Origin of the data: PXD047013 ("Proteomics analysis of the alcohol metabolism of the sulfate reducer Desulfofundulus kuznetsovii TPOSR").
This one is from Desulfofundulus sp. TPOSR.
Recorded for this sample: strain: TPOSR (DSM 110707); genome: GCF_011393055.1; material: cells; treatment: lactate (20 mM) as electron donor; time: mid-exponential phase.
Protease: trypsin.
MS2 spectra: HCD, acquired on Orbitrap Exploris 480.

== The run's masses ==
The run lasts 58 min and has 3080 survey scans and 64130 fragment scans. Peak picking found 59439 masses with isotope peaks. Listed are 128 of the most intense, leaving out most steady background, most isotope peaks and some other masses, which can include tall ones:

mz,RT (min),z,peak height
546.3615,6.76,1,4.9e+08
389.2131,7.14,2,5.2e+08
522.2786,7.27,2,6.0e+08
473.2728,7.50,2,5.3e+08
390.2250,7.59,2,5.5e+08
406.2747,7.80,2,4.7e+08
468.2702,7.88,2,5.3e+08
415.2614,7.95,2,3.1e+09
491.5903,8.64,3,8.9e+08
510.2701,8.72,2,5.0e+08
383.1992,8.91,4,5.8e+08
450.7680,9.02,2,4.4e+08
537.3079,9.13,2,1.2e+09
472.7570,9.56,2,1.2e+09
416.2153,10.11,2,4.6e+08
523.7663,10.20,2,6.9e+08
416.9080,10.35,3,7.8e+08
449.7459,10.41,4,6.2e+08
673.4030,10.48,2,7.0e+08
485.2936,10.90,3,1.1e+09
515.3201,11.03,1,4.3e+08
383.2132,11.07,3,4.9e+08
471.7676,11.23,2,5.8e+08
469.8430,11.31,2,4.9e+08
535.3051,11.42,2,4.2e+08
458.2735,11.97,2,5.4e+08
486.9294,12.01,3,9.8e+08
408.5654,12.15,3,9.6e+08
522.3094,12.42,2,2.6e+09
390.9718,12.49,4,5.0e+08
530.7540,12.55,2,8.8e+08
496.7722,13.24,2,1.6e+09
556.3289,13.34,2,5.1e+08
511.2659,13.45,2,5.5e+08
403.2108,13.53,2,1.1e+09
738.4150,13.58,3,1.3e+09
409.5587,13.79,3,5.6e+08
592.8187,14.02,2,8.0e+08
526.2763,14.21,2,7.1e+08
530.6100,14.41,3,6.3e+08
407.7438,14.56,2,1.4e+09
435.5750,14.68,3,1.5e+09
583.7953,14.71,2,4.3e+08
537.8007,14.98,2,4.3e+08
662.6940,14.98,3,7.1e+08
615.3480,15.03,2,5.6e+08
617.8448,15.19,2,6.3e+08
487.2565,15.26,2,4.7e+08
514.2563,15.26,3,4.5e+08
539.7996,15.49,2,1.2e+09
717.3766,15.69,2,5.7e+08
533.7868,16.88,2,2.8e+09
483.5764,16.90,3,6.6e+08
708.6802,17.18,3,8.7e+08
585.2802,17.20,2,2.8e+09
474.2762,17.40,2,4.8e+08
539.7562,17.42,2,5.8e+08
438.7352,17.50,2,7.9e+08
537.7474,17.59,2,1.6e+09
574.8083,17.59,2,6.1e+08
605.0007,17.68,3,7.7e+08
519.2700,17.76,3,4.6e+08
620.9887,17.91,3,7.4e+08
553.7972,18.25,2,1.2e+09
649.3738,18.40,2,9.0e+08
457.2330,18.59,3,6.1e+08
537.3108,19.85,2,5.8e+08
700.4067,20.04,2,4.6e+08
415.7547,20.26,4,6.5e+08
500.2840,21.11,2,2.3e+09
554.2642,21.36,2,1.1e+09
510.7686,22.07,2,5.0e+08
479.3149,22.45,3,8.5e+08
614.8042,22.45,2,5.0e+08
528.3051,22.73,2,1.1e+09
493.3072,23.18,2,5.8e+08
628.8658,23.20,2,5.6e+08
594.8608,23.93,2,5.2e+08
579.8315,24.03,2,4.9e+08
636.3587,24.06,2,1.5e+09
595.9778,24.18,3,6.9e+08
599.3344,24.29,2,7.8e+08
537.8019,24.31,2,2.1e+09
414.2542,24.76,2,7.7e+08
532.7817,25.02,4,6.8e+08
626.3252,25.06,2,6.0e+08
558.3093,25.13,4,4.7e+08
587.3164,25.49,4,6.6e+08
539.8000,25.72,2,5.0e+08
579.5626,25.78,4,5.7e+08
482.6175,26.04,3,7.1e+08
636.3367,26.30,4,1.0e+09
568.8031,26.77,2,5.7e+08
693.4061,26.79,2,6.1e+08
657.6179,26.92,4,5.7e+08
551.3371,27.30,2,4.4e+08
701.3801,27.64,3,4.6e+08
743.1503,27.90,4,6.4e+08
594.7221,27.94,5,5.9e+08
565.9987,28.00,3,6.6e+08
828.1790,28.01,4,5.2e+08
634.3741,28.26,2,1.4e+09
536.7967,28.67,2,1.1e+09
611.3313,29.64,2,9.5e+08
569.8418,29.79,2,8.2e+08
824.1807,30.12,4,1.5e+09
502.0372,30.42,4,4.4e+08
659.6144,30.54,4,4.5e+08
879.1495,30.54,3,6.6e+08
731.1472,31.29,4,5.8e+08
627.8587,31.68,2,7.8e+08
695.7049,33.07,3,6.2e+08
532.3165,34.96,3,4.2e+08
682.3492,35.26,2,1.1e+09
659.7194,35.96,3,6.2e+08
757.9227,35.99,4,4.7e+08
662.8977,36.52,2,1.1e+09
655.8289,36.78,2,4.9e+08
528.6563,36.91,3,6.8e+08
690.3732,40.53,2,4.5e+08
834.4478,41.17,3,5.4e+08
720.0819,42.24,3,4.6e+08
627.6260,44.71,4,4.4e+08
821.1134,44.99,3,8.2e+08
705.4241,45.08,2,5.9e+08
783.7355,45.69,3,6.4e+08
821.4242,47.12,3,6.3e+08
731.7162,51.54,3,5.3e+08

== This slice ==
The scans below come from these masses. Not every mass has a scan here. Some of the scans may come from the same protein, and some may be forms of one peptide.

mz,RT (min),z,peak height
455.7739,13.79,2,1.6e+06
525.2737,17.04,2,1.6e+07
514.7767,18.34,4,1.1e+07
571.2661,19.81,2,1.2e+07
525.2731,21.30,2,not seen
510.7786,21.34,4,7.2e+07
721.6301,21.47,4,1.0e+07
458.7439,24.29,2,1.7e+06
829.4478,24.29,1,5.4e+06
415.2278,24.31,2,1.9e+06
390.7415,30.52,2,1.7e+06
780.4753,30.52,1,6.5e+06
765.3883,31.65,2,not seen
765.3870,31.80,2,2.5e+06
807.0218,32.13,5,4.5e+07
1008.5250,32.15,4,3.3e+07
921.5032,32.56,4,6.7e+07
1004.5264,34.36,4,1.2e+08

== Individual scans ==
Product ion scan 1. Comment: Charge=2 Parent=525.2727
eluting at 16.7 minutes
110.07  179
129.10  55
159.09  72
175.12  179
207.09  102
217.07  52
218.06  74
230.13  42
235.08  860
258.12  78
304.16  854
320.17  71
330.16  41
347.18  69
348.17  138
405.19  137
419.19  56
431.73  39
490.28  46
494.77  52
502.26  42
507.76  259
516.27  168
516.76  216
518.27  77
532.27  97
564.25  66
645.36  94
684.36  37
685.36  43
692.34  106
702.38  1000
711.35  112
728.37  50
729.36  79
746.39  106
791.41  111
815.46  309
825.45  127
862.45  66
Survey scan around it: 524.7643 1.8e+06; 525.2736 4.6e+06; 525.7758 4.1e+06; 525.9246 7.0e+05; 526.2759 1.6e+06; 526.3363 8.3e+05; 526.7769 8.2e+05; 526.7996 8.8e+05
Candidate: N[Ammonia-loss]HLGLIDER (likely)
Source protein: Adenylylsulfate reductase subunit A (SAMN02745219_03058, A0A1M6L506, Desulfofundulus thermosubterraneus), if the peptide is right
Fragment ions:
110.07  179 (imm. H)
129.10  55 (unassigned)
159.09  72 (unassigned)
175.12  179 (y1)
207.09  102 (a2)
217.07  52 (b2-H2O)
218.06  74 (b2-NH3)
230.13  42 (unassigned)
235.08  860 (b2)
258.12  78 (unassigned)
304.16  854 (y2)
320.17  71 (a3)
330.16  41 (b3-H2O)
347.18  69 (unassigned)
348.17  138 (b3)
405.19  137 (b4)
419.19  56 (y3)
431.73  39 (unassigned)
490.28  46 (a5)
494.77  52 (unassigned)
502.26  42 (unassigned)
507.76  259 (unassigned)
516.27  168 (precursor-H2O^2)
516.76  216 (precursor-NH3^2)
518.27  77 (b5)
532.27  97 (y4)
564.25  66 (unassigned)
645.36  94 (y5)
684.36  37 (y6-H2O)
685.36  43 (unassigned)
692.34  106 (unassigned)
702.38  1000 (y6)
711.35  112 (unassigned)
728.37  50 (b7-H2O)
729.36  79 (b7-NH3)
746.39  106 (b7)
791.41  111 (unassigned)
815.46  309 (y7)
825.45  127 (unassigned)
862.45  66 (unassigned)

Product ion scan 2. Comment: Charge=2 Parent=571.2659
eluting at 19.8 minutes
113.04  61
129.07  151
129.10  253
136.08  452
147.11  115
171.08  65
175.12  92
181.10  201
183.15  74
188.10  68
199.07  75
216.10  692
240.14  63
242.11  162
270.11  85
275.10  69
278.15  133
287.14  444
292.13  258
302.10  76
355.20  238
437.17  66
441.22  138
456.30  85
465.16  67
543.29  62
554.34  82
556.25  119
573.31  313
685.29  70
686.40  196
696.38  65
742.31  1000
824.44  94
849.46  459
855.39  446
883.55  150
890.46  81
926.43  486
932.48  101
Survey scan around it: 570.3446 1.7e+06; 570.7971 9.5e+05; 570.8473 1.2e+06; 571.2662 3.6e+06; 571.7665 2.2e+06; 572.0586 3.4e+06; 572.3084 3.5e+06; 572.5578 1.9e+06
Candidate: TNALGEDYMK (confident)
Source protein: Adenylylsulfate reductase subunit A (SAMN02745219_03058, A0A1M6L506, Desulfofundulus thermosubterraneus)
Fragment ions:
113.04  61 (unassigned)
129.07  151 (unassigned)
129.10  253 (y1-H2O)
136.08  452 (imm. Y)
147.11  115 (y1)
171.08  65 (unassigned)
175.12  92 (unassigned)
181.10  201 (unassigned)
183.15  74 (unassigned)
188.10  68 (a2)
199.07  75 (b2-NH3)
216.10  692 (b2)
240.14  63 (unassigned)
242.11  162 (unassigned)
270.11  85 (b3-NH3)
275.10  69 (unassigned)
278.15  133 (y2)
287.14  444 (b3)
292.13  258 (unassigned)
302.10  76 (int(GED))
355.20  238 (unassigned)
437.17  66 (unassigned)
441.22  138 (y3)
456.30  85 (unassigned)
465.16  67 (int(GEDY))
543.29  62 (unassigned)
554.34  82 (unassigned)
556.25  119 (y4)
573.31  313 (unassigned)
685.29  70 (y5)
686.40  196 (unassigned)
696.38  65 (unassigned)
742.31  1000 (y6)
824.44  94 (unassigned)
849.46  459 (unassigned)
855.39  446 (y7)
883.55  150 (unassigned)
890.46  81 (unassigned)
926.43  486 (y8)
932.48  101 (unassigned)

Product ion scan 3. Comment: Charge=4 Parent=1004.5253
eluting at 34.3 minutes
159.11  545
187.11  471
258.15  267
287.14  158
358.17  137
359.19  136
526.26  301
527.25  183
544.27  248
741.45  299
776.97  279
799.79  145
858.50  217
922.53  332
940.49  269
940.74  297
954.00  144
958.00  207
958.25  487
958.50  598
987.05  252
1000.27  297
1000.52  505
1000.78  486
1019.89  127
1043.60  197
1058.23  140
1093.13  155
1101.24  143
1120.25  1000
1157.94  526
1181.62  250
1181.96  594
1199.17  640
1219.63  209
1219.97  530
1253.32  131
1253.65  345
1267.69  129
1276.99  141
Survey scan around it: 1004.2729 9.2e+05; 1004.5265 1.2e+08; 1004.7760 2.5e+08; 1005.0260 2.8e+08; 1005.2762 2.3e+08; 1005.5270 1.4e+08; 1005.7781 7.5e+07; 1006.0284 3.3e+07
Candidate: SVATNALGEDYMKTHPDVLEQYAPYGLTK[Acetyl]PIPANLR (possible)
Source protein: Adenylylsulfate reductase subunit A (SAMN02745219_03058, A0A1M6L506, Desulfofundulus thermosubterraneus), if the peptide is right
Fragment ions:
159.11  545 (a2)
187.11  471 (b2)
258.15  267 (b3)
287.14  158 (unassigned)
358.17  137 (unassigned)
359.19  136 (b4)
526.26  301 (b6-H2O)
527.25  183 (b6-NH3)
544.27  248 (b6)
741.45  299 (y13^2)
776.97  279 (y14^2)
799.79  145 (y21^3)
858.50  217 (y15^2)
922.53  332 (y16^2)
940.49  269 (unassigned)
940.74  297 (unassigned)
954.00  144 (unassigned)
958.00  207 (y34^4)
958.25  487 (y34^4 M+1)
958.50  598 (y34^4 M+2)
987.05  252 (y17^2)
1000.27  297 (precursor-NH3^4)
1000.52  505 (precursor-NH3^4 M+1)
1000.78  486 (precursor-NH3^4 M+2)
1019.89  127 (y26^3)
1043.60  197 (y18^2)
1058.23  140 (y27^3)
1093.13  155 (y19^2)
1101.24  143 (y28^3)
1120.25  1000 (y29^3)
1157.94  526 (y30^3)
1181.62  250 (y31^3)
1181.96  594 (y31^3 M+1)
1199.17  640 (y21^2)
1219.63  209 (y32^3)
1219.97  530 (y32^3 M+1)
1253.32  131 (y33^3)
1253.65  345 (y33^3 M+1)
1267.69  129 (y22^2)
1276.99  141 (y34^3)

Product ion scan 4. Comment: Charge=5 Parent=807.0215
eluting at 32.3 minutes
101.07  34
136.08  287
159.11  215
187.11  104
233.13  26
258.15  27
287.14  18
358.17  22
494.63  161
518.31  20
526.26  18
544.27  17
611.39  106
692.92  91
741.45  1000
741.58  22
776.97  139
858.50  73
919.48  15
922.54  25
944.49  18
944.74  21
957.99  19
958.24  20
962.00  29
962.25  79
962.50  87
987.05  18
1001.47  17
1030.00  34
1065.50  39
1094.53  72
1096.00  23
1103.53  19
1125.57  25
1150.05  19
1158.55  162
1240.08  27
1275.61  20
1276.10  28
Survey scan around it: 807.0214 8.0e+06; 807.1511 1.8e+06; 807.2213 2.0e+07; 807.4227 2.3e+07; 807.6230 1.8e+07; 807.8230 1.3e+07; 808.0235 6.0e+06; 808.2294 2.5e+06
Candidate: SVATNALGEDYM[Oxidation]KTHPDVLEQYAPYGLTK[Acetyl]PIPANLR (probable)
Source protein: Adenylylsulfate reductase subunit A (SAMN02745219_03058, A0A1M6L506, Desulfofundulus thermosubterraneus)
Fragment ions:
101.07  34 (imm. Q)
136.08  287 (imm. Y)
159.11  215 (a2)
187.11  104 (b2)
233.13  26 (unassigned)
258.15  27 (b3)
287.14  18 (int(ATN))
358.17  22 (int(ATNA))
494.63  161 (unassigned)
518.31  20 (unassigned)
526.26  18 (unassigned)
544.27  17 (b6)
611.39  106 (unassigned)
692.92  91 (unassigned)
741.45  1000 (unassigned)
741.58  22 (unassigned)
776.97  139 (unassigned)
858.50  73 (unassigned)
919.48  15 (unassigned)
922.54  25 (unassigned)
944.49  18 (unassigned)
944.74  21 (unassigned)
957.99  19 (unassigned)
958.24  20 (unassigned)
962.00  29 (unassigned)
962.25  79 (unassigned)
962.50  87 (unassigned)
987.05  18 (unassigned)
1001.47  17 (unassigned)
1030.00  34 (b19^2)
1065.50  39 (unassigned)
1094.53  72 (b20^2)
1096.00  23 (unassigned)
1103.53  19 (unassigned)
1125.57  25 (y29^3)
1150.05  19 (b21-NH3^2)
1158.55  162 (b21^2)
1240.08  27 (b22^2)
1275.61  20 (unassigned)
1276.10  28 (unassigned)

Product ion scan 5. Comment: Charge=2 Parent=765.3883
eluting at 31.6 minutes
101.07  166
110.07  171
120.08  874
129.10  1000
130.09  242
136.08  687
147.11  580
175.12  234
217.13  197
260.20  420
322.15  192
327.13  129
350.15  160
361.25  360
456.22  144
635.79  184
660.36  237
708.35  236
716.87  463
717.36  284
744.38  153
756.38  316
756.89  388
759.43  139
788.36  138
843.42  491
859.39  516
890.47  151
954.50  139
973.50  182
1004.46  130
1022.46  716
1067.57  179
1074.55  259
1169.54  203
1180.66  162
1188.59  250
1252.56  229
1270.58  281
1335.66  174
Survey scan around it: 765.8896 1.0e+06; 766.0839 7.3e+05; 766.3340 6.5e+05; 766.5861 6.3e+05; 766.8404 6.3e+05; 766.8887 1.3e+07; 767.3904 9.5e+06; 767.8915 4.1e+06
Candidate: PPFNTGSSAYFTLK (confident)
Source protein: Adenylylsulfate reductase subunit A (SAMN02745219_03058, A0A1M6L506, Desulfofundulus thermosubterraneus)
Fragment ions:
101.07  166 (unassigned)
110.07  171 (unassigned)
120.08  874 (imm. F)
129.10  1000 (y1-H2O)
130.09  242 (y1-NH3)
136.08  687 (imm. Y)
147.11  580 (y1)
175.12  234 (unassigned)
217.13  197 (unassigned)
260.20  420 (y2)
322.15  192 (unassigned)
327.13  129 (unassigned)
350.15  160 (unassigned)
361.25  360 (y3)
456.22  144 (b4)
635.79  184 (unassigned)
660.36  237 (unassigned)
708.35  236 (y13-NH3^2)
716.87  463 (y13^2)
717.36  284 (unassigned)
744.38  153 (unassigned)
756.38  316 (precursor-H2O^2)
756.89  388 (precursor-H2O^2 M+1)
759.43  139 (unassigned)
788.36  138 (b8)
843.42  491 (unassigned)
859.39  516 (b9)
890.47  151 (unassigned)
954.50  139 (unassigned)
973.50  182 (y9)
1004.46  130 (unassigned)
1022.46  716 (b10)
1067.57  179 (unassigned)
1074.55  259 (y10)
1169.54  203 (b11)
1180.66  162 (unassigned)
1188.59  250 (y11)
1252.56  229 (b12-H2O)
1270.58  281 (b12)
1335.66  174 (y12)

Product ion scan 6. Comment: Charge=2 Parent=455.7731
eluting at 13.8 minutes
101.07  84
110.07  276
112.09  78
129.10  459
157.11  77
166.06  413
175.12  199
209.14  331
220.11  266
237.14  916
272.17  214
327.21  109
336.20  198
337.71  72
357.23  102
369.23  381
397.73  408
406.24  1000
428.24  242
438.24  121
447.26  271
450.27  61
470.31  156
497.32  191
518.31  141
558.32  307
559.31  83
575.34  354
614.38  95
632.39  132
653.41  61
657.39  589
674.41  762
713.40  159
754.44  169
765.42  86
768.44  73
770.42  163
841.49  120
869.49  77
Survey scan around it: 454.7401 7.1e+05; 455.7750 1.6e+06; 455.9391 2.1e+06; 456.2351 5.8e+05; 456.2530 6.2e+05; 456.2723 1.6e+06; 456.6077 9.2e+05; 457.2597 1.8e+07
Candidate: VHVFRPR (confident)
Source protein: Adenylylsulfate reductase subunit A (SAMN02745219_03058, A0A1M6L506, Desulfofundulus thermosubterraneus)
Fragment ions:
101.07  84 (unassigned)
110.07  276 (imm. H)
112.09  78 (imm. R-NH3)
129.10  459 (unassigned)
157.11  77 (y1-H2O)
166.06  413 (unassigned)
175.12  199 (y1)
209.14  331 (a2)
220.11  266 (unassigned)
237.14  916 (b2)
272.17  214 (y2)
327.21  109 (unassigned)
336.20  198 (b3)
337.71  72 (y5^2)
357.23  102 (unassigned)
369.23  381 (unassigned)
397.73  408 (y6-NH3^2)
406.24  1000 (y6^2)
428.24  242 (unassigned)
438.24  121 (unassigned)
447.26  271 (precursor-NH3^2)
450.27  61 (unassigned)
470.31  156 (unassigned)
497.32  191 (unassigned)
518.31  141 (unassigned)
558.32  307 (y4-NH3)
559.31  83 (unassigned)
575.34  354 (y4)
614.38  95 (unassigned)
632.39  132 (unassigned)
653.41  61 (unassigned)
657.39  589 (y5-NH3)
674.41  762 (y5)
713.40  159 (unassigned)
754.44  169 (unassigned)
765.42  86 (unassigned)
768.44  73 (unassigned)
770.42  163 (unassigned)
841.49  120 (unassigned)
869.49  77 (unassigned)

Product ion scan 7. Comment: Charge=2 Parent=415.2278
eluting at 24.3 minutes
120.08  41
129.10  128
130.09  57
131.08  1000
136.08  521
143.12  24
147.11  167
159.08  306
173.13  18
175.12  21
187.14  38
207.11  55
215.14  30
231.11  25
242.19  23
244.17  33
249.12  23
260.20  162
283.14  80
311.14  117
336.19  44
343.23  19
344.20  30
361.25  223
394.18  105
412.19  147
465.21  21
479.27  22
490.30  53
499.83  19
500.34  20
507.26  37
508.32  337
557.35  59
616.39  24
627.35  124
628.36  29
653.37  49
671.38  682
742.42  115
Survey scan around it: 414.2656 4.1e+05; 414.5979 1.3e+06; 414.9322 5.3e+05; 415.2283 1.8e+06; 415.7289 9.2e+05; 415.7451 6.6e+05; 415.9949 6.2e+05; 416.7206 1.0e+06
Compared with scan 5, this peptide measures about 700.32 Da lighter. Shared peaks include scan 5's y1, y2 and y3.
Candidate: SAYFTLK (confident)
Source protein: Adenylylsulfate reductase subunit A (SAMN02745219_03058, A0A1M6L506, Desulfofundulus thermosubterraneus)
Fragment ions:
120.08  41 (imm. F)
129.10  128 (y1-H2O)
130.09  57 (y1-NH3)
131.08  1000 (a2)
136.08  521 (imm. Y)
143.12  24 (unassigned)
147.11  167 (y1)
159.08  306 (b2)
173.13  18 (unassigned)
175.12  21 (unassigned)
187.14  38 (int(TL-CO))
207.11  55 (unassigned)
215.14  30 (int(TL))
231.11  25 (int(FT-H2O))
242.19  23 (y2-H2O)
244.17  33 (unassigned)
249.12  23 (int(FT))
260.20  162 (y2)
283.14  80 (int(YF-CO))
311.14  117 (int(YF))
336.19  44 (y5^2)
343.23  19 (y3-H2O)
344.20  30 (unassigned)
361.25  223 (y3)
394.18  105 (int(YFT-H2O))
412.19  147 (int(YFT))
465.21  21 (unassigned)
479.27  22 (unassigned)
490.30  53 (y4-H2O)
499.83  19 (unassigned)
500.34  20 (unassigned)
507.26  37 (unassigned)
508.32  337 (y4)
557.35  59 (unassigned)
616.39  24 (unassigned)
627.35  124 (unassigned)
628.36  29 (unassigned)
653.37  49 (y5-H2O)
671.38  682 (y5)
742.42  115 (y6)

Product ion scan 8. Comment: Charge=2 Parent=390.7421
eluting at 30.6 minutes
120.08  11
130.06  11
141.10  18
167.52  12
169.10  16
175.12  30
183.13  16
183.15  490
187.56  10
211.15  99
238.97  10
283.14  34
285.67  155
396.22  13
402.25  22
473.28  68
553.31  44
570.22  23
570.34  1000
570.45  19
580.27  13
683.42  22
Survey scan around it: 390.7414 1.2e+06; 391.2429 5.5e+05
Candidate: PIPANLR (confident)
Source protein: Adenylylsulfate reductase subunit A (SAMN02745219_03058, A0A1M6L506, Desulfofundulus thermosubterraneus)
Fragment ions:
120.08  11 (unassigned)
130.06  11 (unassigned)
141.10  18 (int(PA-CO))
167.52  12 (unassigned)
169.10  16 (int(PA))
175.12  30 (y1)
183.13  16 (unassigned)
183.15  490 (a2)
187.56  10 (unassigned)
211.15  99 (b2)
238.97  10 (unassigned)
283.14  34 (int(PAN))
285.67  155 (y5^2)
396.22  13 (int(IPAN))
402.25  22 (y3)
473.28  68 (y4)
553.31  44 (y5-NH3)
570.22  23 (unassigned)
570.34  1000 (y5)
570.45  19 (unassigned)
580.27  13 (unassigned)
683.42  22 (y6)

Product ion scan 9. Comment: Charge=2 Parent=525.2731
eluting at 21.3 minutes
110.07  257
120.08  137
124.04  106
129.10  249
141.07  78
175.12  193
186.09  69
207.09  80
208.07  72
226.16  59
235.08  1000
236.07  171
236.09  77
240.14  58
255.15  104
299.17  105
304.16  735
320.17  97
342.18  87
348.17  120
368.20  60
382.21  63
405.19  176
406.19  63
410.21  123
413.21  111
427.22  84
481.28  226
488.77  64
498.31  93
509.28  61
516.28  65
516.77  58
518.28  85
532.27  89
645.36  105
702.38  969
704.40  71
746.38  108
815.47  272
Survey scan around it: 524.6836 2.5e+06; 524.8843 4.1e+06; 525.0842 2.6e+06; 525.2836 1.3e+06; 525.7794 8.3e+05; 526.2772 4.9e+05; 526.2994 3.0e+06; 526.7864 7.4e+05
Candidate: N[Ammonia-loss]HLGLIDER (likely)
Source protein: Adenylylsulfate reductase subunit A (SAMN02745219_03058, A0A1M6L506, Desulfofundulus thermosubterraneus), if the peptide is right
Fragment ions:
110.07  257 (imm. H)
120.08  137 (unassigned)
124.04  106 (unassigned)
129.10  249 (unassigned)
141.07  78 (unassigned)
175.12  193 (y1)
186.09  69 (unassigned)
207.09  80 (a2)
208.07  72 (unassigned)
226.16  59 (unassigned)
235.08  1000 (b2)
236.07  171 (unassigned)
236.09  77 (unassigned)
240.14  58 (unassigned)
255.15  104 (unassigned)
299.17  105 (unassigned)
304.16  735 (y2)
320.17  97 (a3)
342.18  87 (unassigned)
348.17  120 (b3)
368.20  60 (unassigned)
382.21  63 (unassigned)
405.19  176 (b4)
406.19  63 (unassigned)
410.21  123 (unassigned)
413.21  111 (unassigned)
427.22  84 (unassigned)
481.28  226 (unassigned)
488.77  64 (unassigned)
498.31  93 (unassigned)
509.28  61 (unassigned)
516.28  65 (unassigned)
516.77  58 (unassigned)
518.28  85 (b5)
532.27  89 (y4)
645.36  105 (y5)
702.38  969 (y6)
704.40  71 (unassigned)
746.38  108 (b7)
815.47  272 (y7)

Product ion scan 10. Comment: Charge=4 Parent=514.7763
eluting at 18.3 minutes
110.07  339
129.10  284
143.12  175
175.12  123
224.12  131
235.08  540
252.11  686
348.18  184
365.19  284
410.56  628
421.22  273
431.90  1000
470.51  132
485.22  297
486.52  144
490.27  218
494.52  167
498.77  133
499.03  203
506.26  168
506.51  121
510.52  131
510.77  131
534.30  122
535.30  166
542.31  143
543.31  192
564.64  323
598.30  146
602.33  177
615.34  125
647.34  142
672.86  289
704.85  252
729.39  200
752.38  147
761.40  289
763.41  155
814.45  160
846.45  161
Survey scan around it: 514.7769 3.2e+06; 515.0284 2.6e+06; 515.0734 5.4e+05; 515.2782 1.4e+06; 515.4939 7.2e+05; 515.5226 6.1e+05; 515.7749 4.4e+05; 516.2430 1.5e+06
Candidate: NHLGLIDERAGKGPIYM[Oxidation]R (confident)
Source protein: Adenylylsulfate reductase subunit A (SAMN02745219_03058, A0A1M6L506, Desulfofundulus thermosubterraneus)
Fragment ions:
110.07  339 (imm. H)
129.10  284 (unassigned)
143.12  175 (unassigned)
175.12  123 (y1)
224.12  131 (a2)
235.08  540 (b2-NH3)
252.11  686 (b2)
348.18  184 (y5^2)
365.19  284 (b3)
410.56  628 (unassigned)
421.22  273 (y3-CH4SO)
431.90  1000 (y11^3)
470.51  132 (unassigned)
485.22  297 (y3)
486.52  144 (unassigned)
490.27  218 (unassigned)
494.52  167 (unassigned)
498.77  133 (precursor-CH4SO^4)
499.03  203 (precursor-CH4SO^4 M+1)
506.26  168 (unassigned)
506.51  121 (unassigned)
510.52  131 (precursor-NH3^4)
510.77  131 (precursor-NH3^4 M+1)
534.30  122 (y4-CH4SO)
535.30  166 (b5)
542.31  143 (unassigned)
543.31  192 (unassigned)
564.64  323 (y15^3)
598.30  146 (y4)
602.33  177 (y16^3)
615.34  125 (unassigned)
647.34  142 (y11^2)
672.86  289 (b13-NH3^2)
704.85  252 (y12^2)
729.39  200 (unassigned)
752.38  147 (y6)
761.40  289 (y13^2)
763.41  155 (b7)
814.45  160 (y15-CH4SO^2)
846.45  161 (y15^2)

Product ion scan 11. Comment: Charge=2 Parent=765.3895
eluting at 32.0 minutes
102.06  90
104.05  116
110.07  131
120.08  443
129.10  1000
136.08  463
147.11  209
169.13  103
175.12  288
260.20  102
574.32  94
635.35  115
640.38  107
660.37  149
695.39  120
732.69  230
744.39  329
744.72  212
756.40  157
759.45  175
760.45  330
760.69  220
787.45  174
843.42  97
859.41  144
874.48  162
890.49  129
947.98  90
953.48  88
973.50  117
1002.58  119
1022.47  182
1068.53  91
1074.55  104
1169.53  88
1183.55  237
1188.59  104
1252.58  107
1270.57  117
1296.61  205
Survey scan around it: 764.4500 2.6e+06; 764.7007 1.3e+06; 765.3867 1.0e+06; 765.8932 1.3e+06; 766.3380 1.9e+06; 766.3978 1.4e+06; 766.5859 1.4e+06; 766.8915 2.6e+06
The same precursor as scan 5 and at about the same time. The peaks in common include scan 5's b10, b11, b12, y1, y2, y9, y10 and y11.
Candidate: PPFNTGSSAYFTLK (confident)
Source protein: Adenylylsulfate reductase subunit A (SAMN02745219_03058, A0A1M6L506, Desulfofundulus thermosubterraneus)
Fragment ions:
102.06  90 (unassigned)
104.05  116 (unassigned)
110.07  131 (unassigned)
120.08  443 (imm. F)
129.10  1000 (y1-H2O)
136.08  463 (imm. Y)
147.11  209 (y1)
169.13  103 (unassigned)
175.12  288 (unassigned)
260.20  102 (y2)
574.32  94 (unassigned)
635.35  115 (unassigned)
640.38  107 (unassigned)
660.37  149 (unassigned)
695.39  120 (unassigned)
732.69  230 (unassigned)
744.39  329 (unassigned)
744.72  212 (unassigned)
756.40  157 (unassigned)
759.45  175 (unassigned)
760.45  330 (unassigned)
760.69  220 (unassigned)
787.45  174 (unassigned)
843.42  97 (unassigned)
859.41  144 (b9)
874.48  162 (unassigned)
890.49  129 (unassigned)
947.98  90 (unassigned)
953.48  88 (unassigned)
973.50  117 (y9)
1002.58  119 (unassigned)
1022.47  182 (b10)
1068.53  91 (unassigned)
1074.55  104 (y10)
1169.53  88 (b11)
1183.55  237 (unassigned)
1188.59  104 (y11)
1252.58  107 (b12-H2O)
1270.57  117 (b12)
1296.61  205 (unassigned)

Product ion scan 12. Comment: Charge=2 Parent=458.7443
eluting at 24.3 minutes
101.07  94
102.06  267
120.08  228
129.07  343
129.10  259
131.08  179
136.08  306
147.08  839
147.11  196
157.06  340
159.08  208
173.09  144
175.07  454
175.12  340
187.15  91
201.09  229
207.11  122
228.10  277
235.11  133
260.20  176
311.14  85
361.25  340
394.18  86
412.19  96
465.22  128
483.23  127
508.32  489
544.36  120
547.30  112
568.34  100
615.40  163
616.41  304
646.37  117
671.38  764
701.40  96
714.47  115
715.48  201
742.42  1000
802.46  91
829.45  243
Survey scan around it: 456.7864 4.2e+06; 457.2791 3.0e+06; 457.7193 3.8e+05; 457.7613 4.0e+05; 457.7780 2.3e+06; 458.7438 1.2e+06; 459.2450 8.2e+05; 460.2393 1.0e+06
Compared with scan 7, this peptide measures about 87.03 Da heavier. The two peak together, so the shorter may have broken off the longer in the ion source. Recurring here: that scan's y1, y2, y3, y4, y5 and y6.
Candidate: SSAYFTLK (confident)
Source protein: Adenylylsulfate reductase subunit A (SAMN02745219_03058, A0A1M6L506, Desulfofundulus thermosubterraneus)
Fragment ions:
101.07  94 (unassigned)
102.06  267 (unassigned)
120.08  228 (imm. F)
129.07  343 (unassigned)
129.10  259 (y1-H2O)
131.08  179 (int(SA-CO))
136.08  306 (imm. Y)
147.08  839 (a2)
147.11  196 (y1)
157.06  340 (b2-H2O)
159.08  208 (int(SA))
173.09  144 (unassigned)
175.07  454 (b2)
175.12  340 (unassigned)
187.15  91 (unassigned)
201.09  229 (unassigned)
207.11  122 (int(AY-CO))
228.10  277 (b3-H2O)
235.11  133 (int(AY))
260.20  176 (y2)
311.14  85 (int(YF))
361.25  340 (y3)
394.18  86 (int(YFT-H2O))
412.19  96 (int(YFT))
465.22  128 (unassigned)
483.23  127 (int(AYFT))
508.32  489 (y4)
544.36  120 (unassigned)
547.30  112 (unassigned)
568.34  100 (unassigned)
615.40  163 (unassigned)
616.41  304 (unassigned)
646.37  117 (unassigned)
671.38  764 (y5)
701.40  96 (unassigned)
714.47  115 (unassigned)
715.48  201 (unassigned)
742.42  1000 (y6)
802.46  91 (unassigned)
829.45  243 (y7)

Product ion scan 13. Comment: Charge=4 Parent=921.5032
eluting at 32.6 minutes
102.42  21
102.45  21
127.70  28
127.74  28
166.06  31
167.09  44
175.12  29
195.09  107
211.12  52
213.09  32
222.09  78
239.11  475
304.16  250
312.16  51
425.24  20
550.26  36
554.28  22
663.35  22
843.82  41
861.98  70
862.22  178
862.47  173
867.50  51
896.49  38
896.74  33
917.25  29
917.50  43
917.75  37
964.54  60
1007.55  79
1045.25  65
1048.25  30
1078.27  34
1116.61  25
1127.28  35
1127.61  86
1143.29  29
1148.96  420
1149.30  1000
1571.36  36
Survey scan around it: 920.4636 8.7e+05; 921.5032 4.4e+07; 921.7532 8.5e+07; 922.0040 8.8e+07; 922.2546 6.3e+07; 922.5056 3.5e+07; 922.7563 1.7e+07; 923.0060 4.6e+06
Candidate: THPDVLEQYAPYGLTK[Acetyl]PIPANLRNHLGLIDER (unlikely)
Source protein: Adenylylsulfate reductase subunit A (SAMN02745219_03058, A0A1M6L506, Desulfofundulus thermosubterraneus), if the peptide is right
Fragment ions:
102.42  21 (unassigned)
102.45  21 (unassigned)
127.70  28 (unassigned)
127.74  28 (unassigned)
166.06  31 (unassigned)
167.09  44 (unassigned)
175.12  29 (y1)
195.09  107 (unassigned)
211.12  52 (a2)
213.09  32 (unassigned)
222.09  78 (unassigned)
239.11  475 (b2)
304.16  250 (y2)
312.16  51 (unassigned)
425.24  20 (unassigned)
550.26  36 (b5)
554.28  22 (unassigned)
663.35  22 (b6)
843.82  41 (y22^3)
861.98  70 (y30^4)
862.22  178 (y30^4 M+1)
862.47  173 (y30^4 M+2)
867.50  51 (y23^3)
896.49  38 (unassigned)
896.74  33 (unassigned)
917.25  29 (precursor-NH3^4)
917.50  43 (precursor-NH3^4 M+1)
917.75  37 (precursor-NH3^4 M+2)
964.54  60 (y25^3)
1007.55  79 (y26^3)
1045.25  65 (y27^3)
1048.25  30 (unassigned)
1078.27  34 (y28^3)
1116.61  25 (y29^3)
1127.28  35 (b30^3)
1127.61  86 (b30^3 M+1)
1143.29  29 (unassigned)
1148.96  420 (y30^3)
1149.30  1000 (y30^3 M+1)
1571.36  36 (unassigned)

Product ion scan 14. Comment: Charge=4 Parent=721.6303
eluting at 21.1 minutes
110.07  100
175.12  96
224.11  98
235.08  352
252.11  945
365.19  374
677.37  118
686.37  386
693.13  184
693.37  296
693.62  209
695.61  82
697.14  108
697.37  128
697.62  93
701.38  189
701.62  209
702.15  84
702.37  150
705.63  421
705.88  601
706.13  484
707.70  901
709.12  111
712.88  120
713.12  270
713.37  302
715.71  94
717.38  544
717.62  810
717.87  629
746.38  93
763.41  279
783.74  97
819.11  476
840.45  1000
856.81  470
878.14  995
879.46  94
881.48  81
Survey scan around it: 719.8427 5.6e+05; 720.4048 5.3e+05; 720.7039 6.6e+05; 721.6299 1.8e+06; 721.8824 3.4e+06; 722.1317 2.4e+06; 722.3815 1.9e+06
Against scan 10, the neutral mass is about 827.42 Da heavier. Shared peaks include that scan's b2, b3, b7 and y1. Shifted by that mass, divided by the ion's charge: that scan's y11^3 to 707.70 (y18^3 here), y15^3 to 840.45 (y22^3 here), y16^3 to 878.14 (y23^3 here).
Candidate: NHLGLIDERAGKGPIYM[Oxidation]RTEEAIQR (probable)
Source protein: Adenylylsulfate reductase subunit A (SAMN02745219_03058, A0A1M6L506, Desulfofundulus thermosubterraneus)
Fragment ions:
110.07  100 (imm. H)
175.12  96 (y1)
224.11  98 (a2)
235.08  352 (b2-NH3)
252.11  945 (b2)
365.19  374 (b3)
677.37  118 (unassigned)
686.37  386 (unassigned)
693.13  184 (unassigned)
693.37  296 (unassigned)
693.62  209 (unassigned)
695.61  82 (unassigned)
697.14  108 (unassigned)
697.37  128 (unassigned)
697.62  93 (unassigned)
701.38  189 (unassigned)
701.62  209 (unassigned)
702.15  84 (unassigned)
702.37  150 (unassigned)
705.63  421 (precursor-CH4SO^4)
705.88  601 (precursor-CH4SO^4 M+1)
706.13  484 (precursor-CH4SO^4 M+2)
707.70  901 (y18^3)
709.12  111 (unassigned)
712.88  120 (unassigned)
713.12  270 (unassigned)
713.37  302 (unassigned)
715.71  94 (unassigned)
717.38  544 (precursor-NH3^4)
717.62  810 (precursor-NH3^4 M+1)
717.87  629 (precursor-NH3^4 M+2)
746.38  93 (b7-NH3)
763.41  279 (b7)
783.74  97 (y20^3)
819.11  476 (unassigned)
840.45  1000 (y22^3)
856.81  470 (unassigned)
878.14  995 (y23^3)
879.46  94 (unassigned)
881.48  81 (unassigned)

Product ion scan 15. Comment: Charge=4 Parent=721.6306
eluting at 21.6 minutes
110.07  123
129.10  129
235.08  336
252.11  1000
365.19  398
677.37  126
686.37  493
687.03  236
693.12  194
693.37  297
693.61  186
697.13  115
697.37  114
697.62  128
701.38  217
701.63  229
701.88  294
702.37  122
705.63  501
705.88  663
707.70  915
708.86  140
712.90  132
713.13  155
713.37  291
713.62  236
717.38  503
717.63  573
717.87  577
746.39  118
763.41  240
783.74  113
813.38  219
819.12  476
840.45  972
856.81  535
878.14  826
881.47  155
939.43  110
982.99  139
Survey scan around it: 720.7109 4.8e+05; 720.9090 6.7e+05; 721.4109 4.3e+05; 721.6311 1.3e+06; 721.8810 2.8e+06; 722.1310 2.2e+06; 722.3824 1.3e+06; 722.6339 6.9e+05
The same precursor as scan 14. Recurring here: that scan's b2, b3, b7, y18^3, y20^3, y22^3 and y23^3.
Candidate: NHLGLIDERAGKGPIYM[Oxidation]RTEEAIQR (possible)
Source protein: Adenylylsulfate reductase subunit A (SAMN02745219_03058, A0A1M6L506, Desulfofundulus thermosubterraneus), if the peptide is right
Fragment ions:
110.07  123 (imm. H)
129.10  129 (unassigned)
235.08  336 (b2-NH3)
252.11  1000 (b2)
365.19  398 (b3)
677.37  126 (unassigned)
686.37  493 (unassigned)
687.03  236 (unassigned)
693.12  194 (y24^4)
693.37  297 (y24^4 M+1)
693.61  186 (unassigned)
697.13  115 (unassigned)
697.37  114 (unassigned)
697.62  128 (unassigned)
701.38  217 (unassigned)
701.63  229 (unassigned)
701.88  294 (unassigned)
702.37  122 (unassigned)
705.63  501 (precursor-CH4SO^4)
705.88  663 (precursor-CH4SO^4 M+1)
707.70  915 (y18^3)
708.86  140 (unassigned)
712.90  132 (unassigned)
713.13  155 (unassigned)
713.37  291 (y11^2)
713.62  236 (unassigned)
717.38  503 (precursor-NH3^4)
717.63  573 (precursor-NH3^4 M+1)
717.87  577 (precursor-NH3^4 M+2)
746.39  118 (b7-NH3)
763.41  240 (b7)
783.74  113 (y20^3)
813.38  219 (unassigned)
819.12  476 (unassigned)
840.45  972 (y22^3)
856.81  535 (unassigned)
878.14  826 (y23^3)
881.47  155 (unassigned)
939.43  110 (unassigned)
982.99  139 (unassigned)

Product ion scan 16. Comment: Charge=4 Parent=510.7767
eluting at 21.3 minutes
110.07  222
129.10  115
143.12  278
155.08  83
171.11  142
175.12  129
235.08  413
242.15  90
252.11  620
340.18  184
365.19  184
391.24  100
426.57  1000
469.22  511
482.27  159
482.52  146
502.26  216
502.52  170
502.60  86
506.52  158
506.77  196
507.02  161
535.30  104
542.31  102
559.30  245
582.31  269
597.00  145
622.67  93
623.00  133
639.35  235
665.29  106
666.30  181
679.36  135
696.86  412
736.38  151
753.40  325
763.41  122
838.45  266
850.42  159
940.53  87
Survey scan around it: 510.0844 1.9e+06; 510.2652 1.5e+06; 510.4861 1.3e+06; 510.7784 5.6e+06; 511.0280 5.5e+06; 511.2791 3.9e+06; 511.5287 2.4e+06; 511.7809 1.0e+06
Against scan 10, this peptide measures about 16.00 Da lighter. Shared peaks include scan 10's b2, b3, b5, b7 and y1. Shifted by that mass, divided by the ion's charge: scan 10's y3 to 469.22, y4 to 582.31, y5^2 to 340.18, y6 to 736.38, y11^2 to 639.35.
Candidate: NHLGLIDERAGKGPIYMR (confident)
Source protein: Adenylylsulfate reductase subunit A (SAMN02745219_03058, A0A1M6L506, Desulfofundulus thermosubterraneus)
Fragment ions:
110.07  222 (imm. H)
129.10  115 (unassigned)
143.12  278 (int(LG-CO))
155.08  83 (int(GP))
171.11  142 (int(LG))
175.12  129 (y1)
235.08  413 (b2-NH3)
242.15  90 (unassigned)
252.11  620 (b2)
340.18  184 (y5^2)
365.19  184 (b3)
391.24  100 (unassigned)
426.57  1000 (y11^3)
469.22  511 (y3)
482.27  159 (y17^4)
482.52  146 (y17^4 M+1)
502.26  216 (unassigned)
502.52  170 (unassigned)
502.60  86 (y13^3)
506.52  158 (precursor-NH3^4)
506.77  196 (precursor-NH3^4 M+1)
507.02  161 (precursor-NH3^4 M+2)
535.30  104 (b5)
542.31  102 (unassigned)
559.30  245 (y15^3)
582.31  269 (y4)
597.00  145 (y16^3)
622.67  93 (b17^3)
623.00  133 (b17^3 M+1)
639.35  235 (y11^2)
665.29  106 (unassigned)
666.30  181 (unassigned)
679.36  135 (y5)
696.86  412 (y12^2)
736.38  151 (y6)
753.40  325 (y13^2)
763.41  122 (b7)
838.45  266 (y15^2)
850.42  159 (unassigned)
940.53  87 (unassigned)

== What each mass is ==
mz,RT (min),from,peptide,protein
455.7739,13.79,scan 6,VHVFRPR,Adenylylsulfate reductase subunit A (A0A1M6L506)
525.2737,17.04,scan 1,N[Ammonia-loss]HLGLIDER (uncertain),"Adenylylsulfate reductase subunit A (A0A1M6L506), if the peptide is right"
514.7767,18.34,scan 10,NHLGLIDERAGKGPIYM[Oxidation]R,Adenylylsulfate reductase subunit A (A0A1M6L506)
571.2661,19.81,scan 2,TNALGEDYMK,Adenylylsulfate reductase subunit A (A0A1M6L506)
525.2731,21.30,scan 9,N[Ammonia-loss]HLGLIDER (uncertain),"Adenylylsulfate reductase subunit A (A0A1M6L506), if the peptide is right"
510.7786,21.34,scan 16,NHLGLIDERAGKGPIYMR,Adenylylsulfate reductase subunit A (A0A1M6L506)
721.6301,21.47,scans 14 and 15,NHLGLIDERAGKGPIYM[Oxidation]RTEEAIQR,Adenylylsulfate reductase subunit A (A0A1M6L506)
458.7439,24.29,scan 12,SSAYFTLK,Adenylylsulfate reductase subunit A (A0A1M6L506)
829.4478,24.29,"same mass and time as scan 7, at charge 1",SAYFTLK,Adenylylsulfate reductase subunit A (A0A1M6L506)
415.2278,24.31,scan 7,SAYFTLK,Adenylylsulfate reductase subunit A (A0A1M6L506)
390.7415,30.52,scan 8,PIPANLR,Adenylylsulfate reductase subunit A (A0A1M6L506)
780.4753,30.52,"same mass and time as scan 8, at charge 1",PIPANLR,Adenylylsulfate reductase subunit A (A0A1M6L506)
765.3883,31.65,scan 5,PPFNTGSSAYFTLK,Adenylylsulfate reductase subunit A (A0A1M6L506)
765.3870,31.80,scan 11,PPFNTGSSAYFTLK,Adenylylsulfate reductase subunit A (A0A1M6L506)
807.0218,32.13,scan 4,SVATNALGEDYM[Oxidation]KTHPDVLEQYAPYGLTK[Acetyl]PIPANLR,Adenylylsulfate reductase subunit A (A0A1M6L506)
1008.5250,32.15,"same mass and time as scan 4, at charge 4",SVATNALGEDYM[Oxidation]KTHPDVLEQYAPYGLTK[Acetyl]PIPANLR,Adenylylsulfate reductase subunit A (A0A1M6L506)
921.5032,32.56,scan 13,THPDVLEQYAPYGLTK[Acetyl]PIPANLRNHLGLIDER (only a guess),"Adenylylsulfate reductase subunit A (A0A1M6L506), if the peptide is right"
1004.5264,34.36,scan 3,SVATNALGEDYMKTHPDVLEQYAPYGLTK[Acetyl]PIPANLR (uncertain),"Adenylylsulfate reductase subunit A (A0A1M6L506), if the peptide is right"

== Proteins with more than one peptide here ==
- Scans 2, 4, 5, 6, 7, 8, 10, 11, 12, 14 and 16: 9 peptides of Adenylylsulfate reductase subunit A (SAMN02745219_03058, A0A1M6L506, Desulfofundulus thermosubterraneus). These scans cover residues 203-209, 221-234 and 267-327 of its 627 residues. Scans 1, 3, 9, 13 and 15 may belong here too.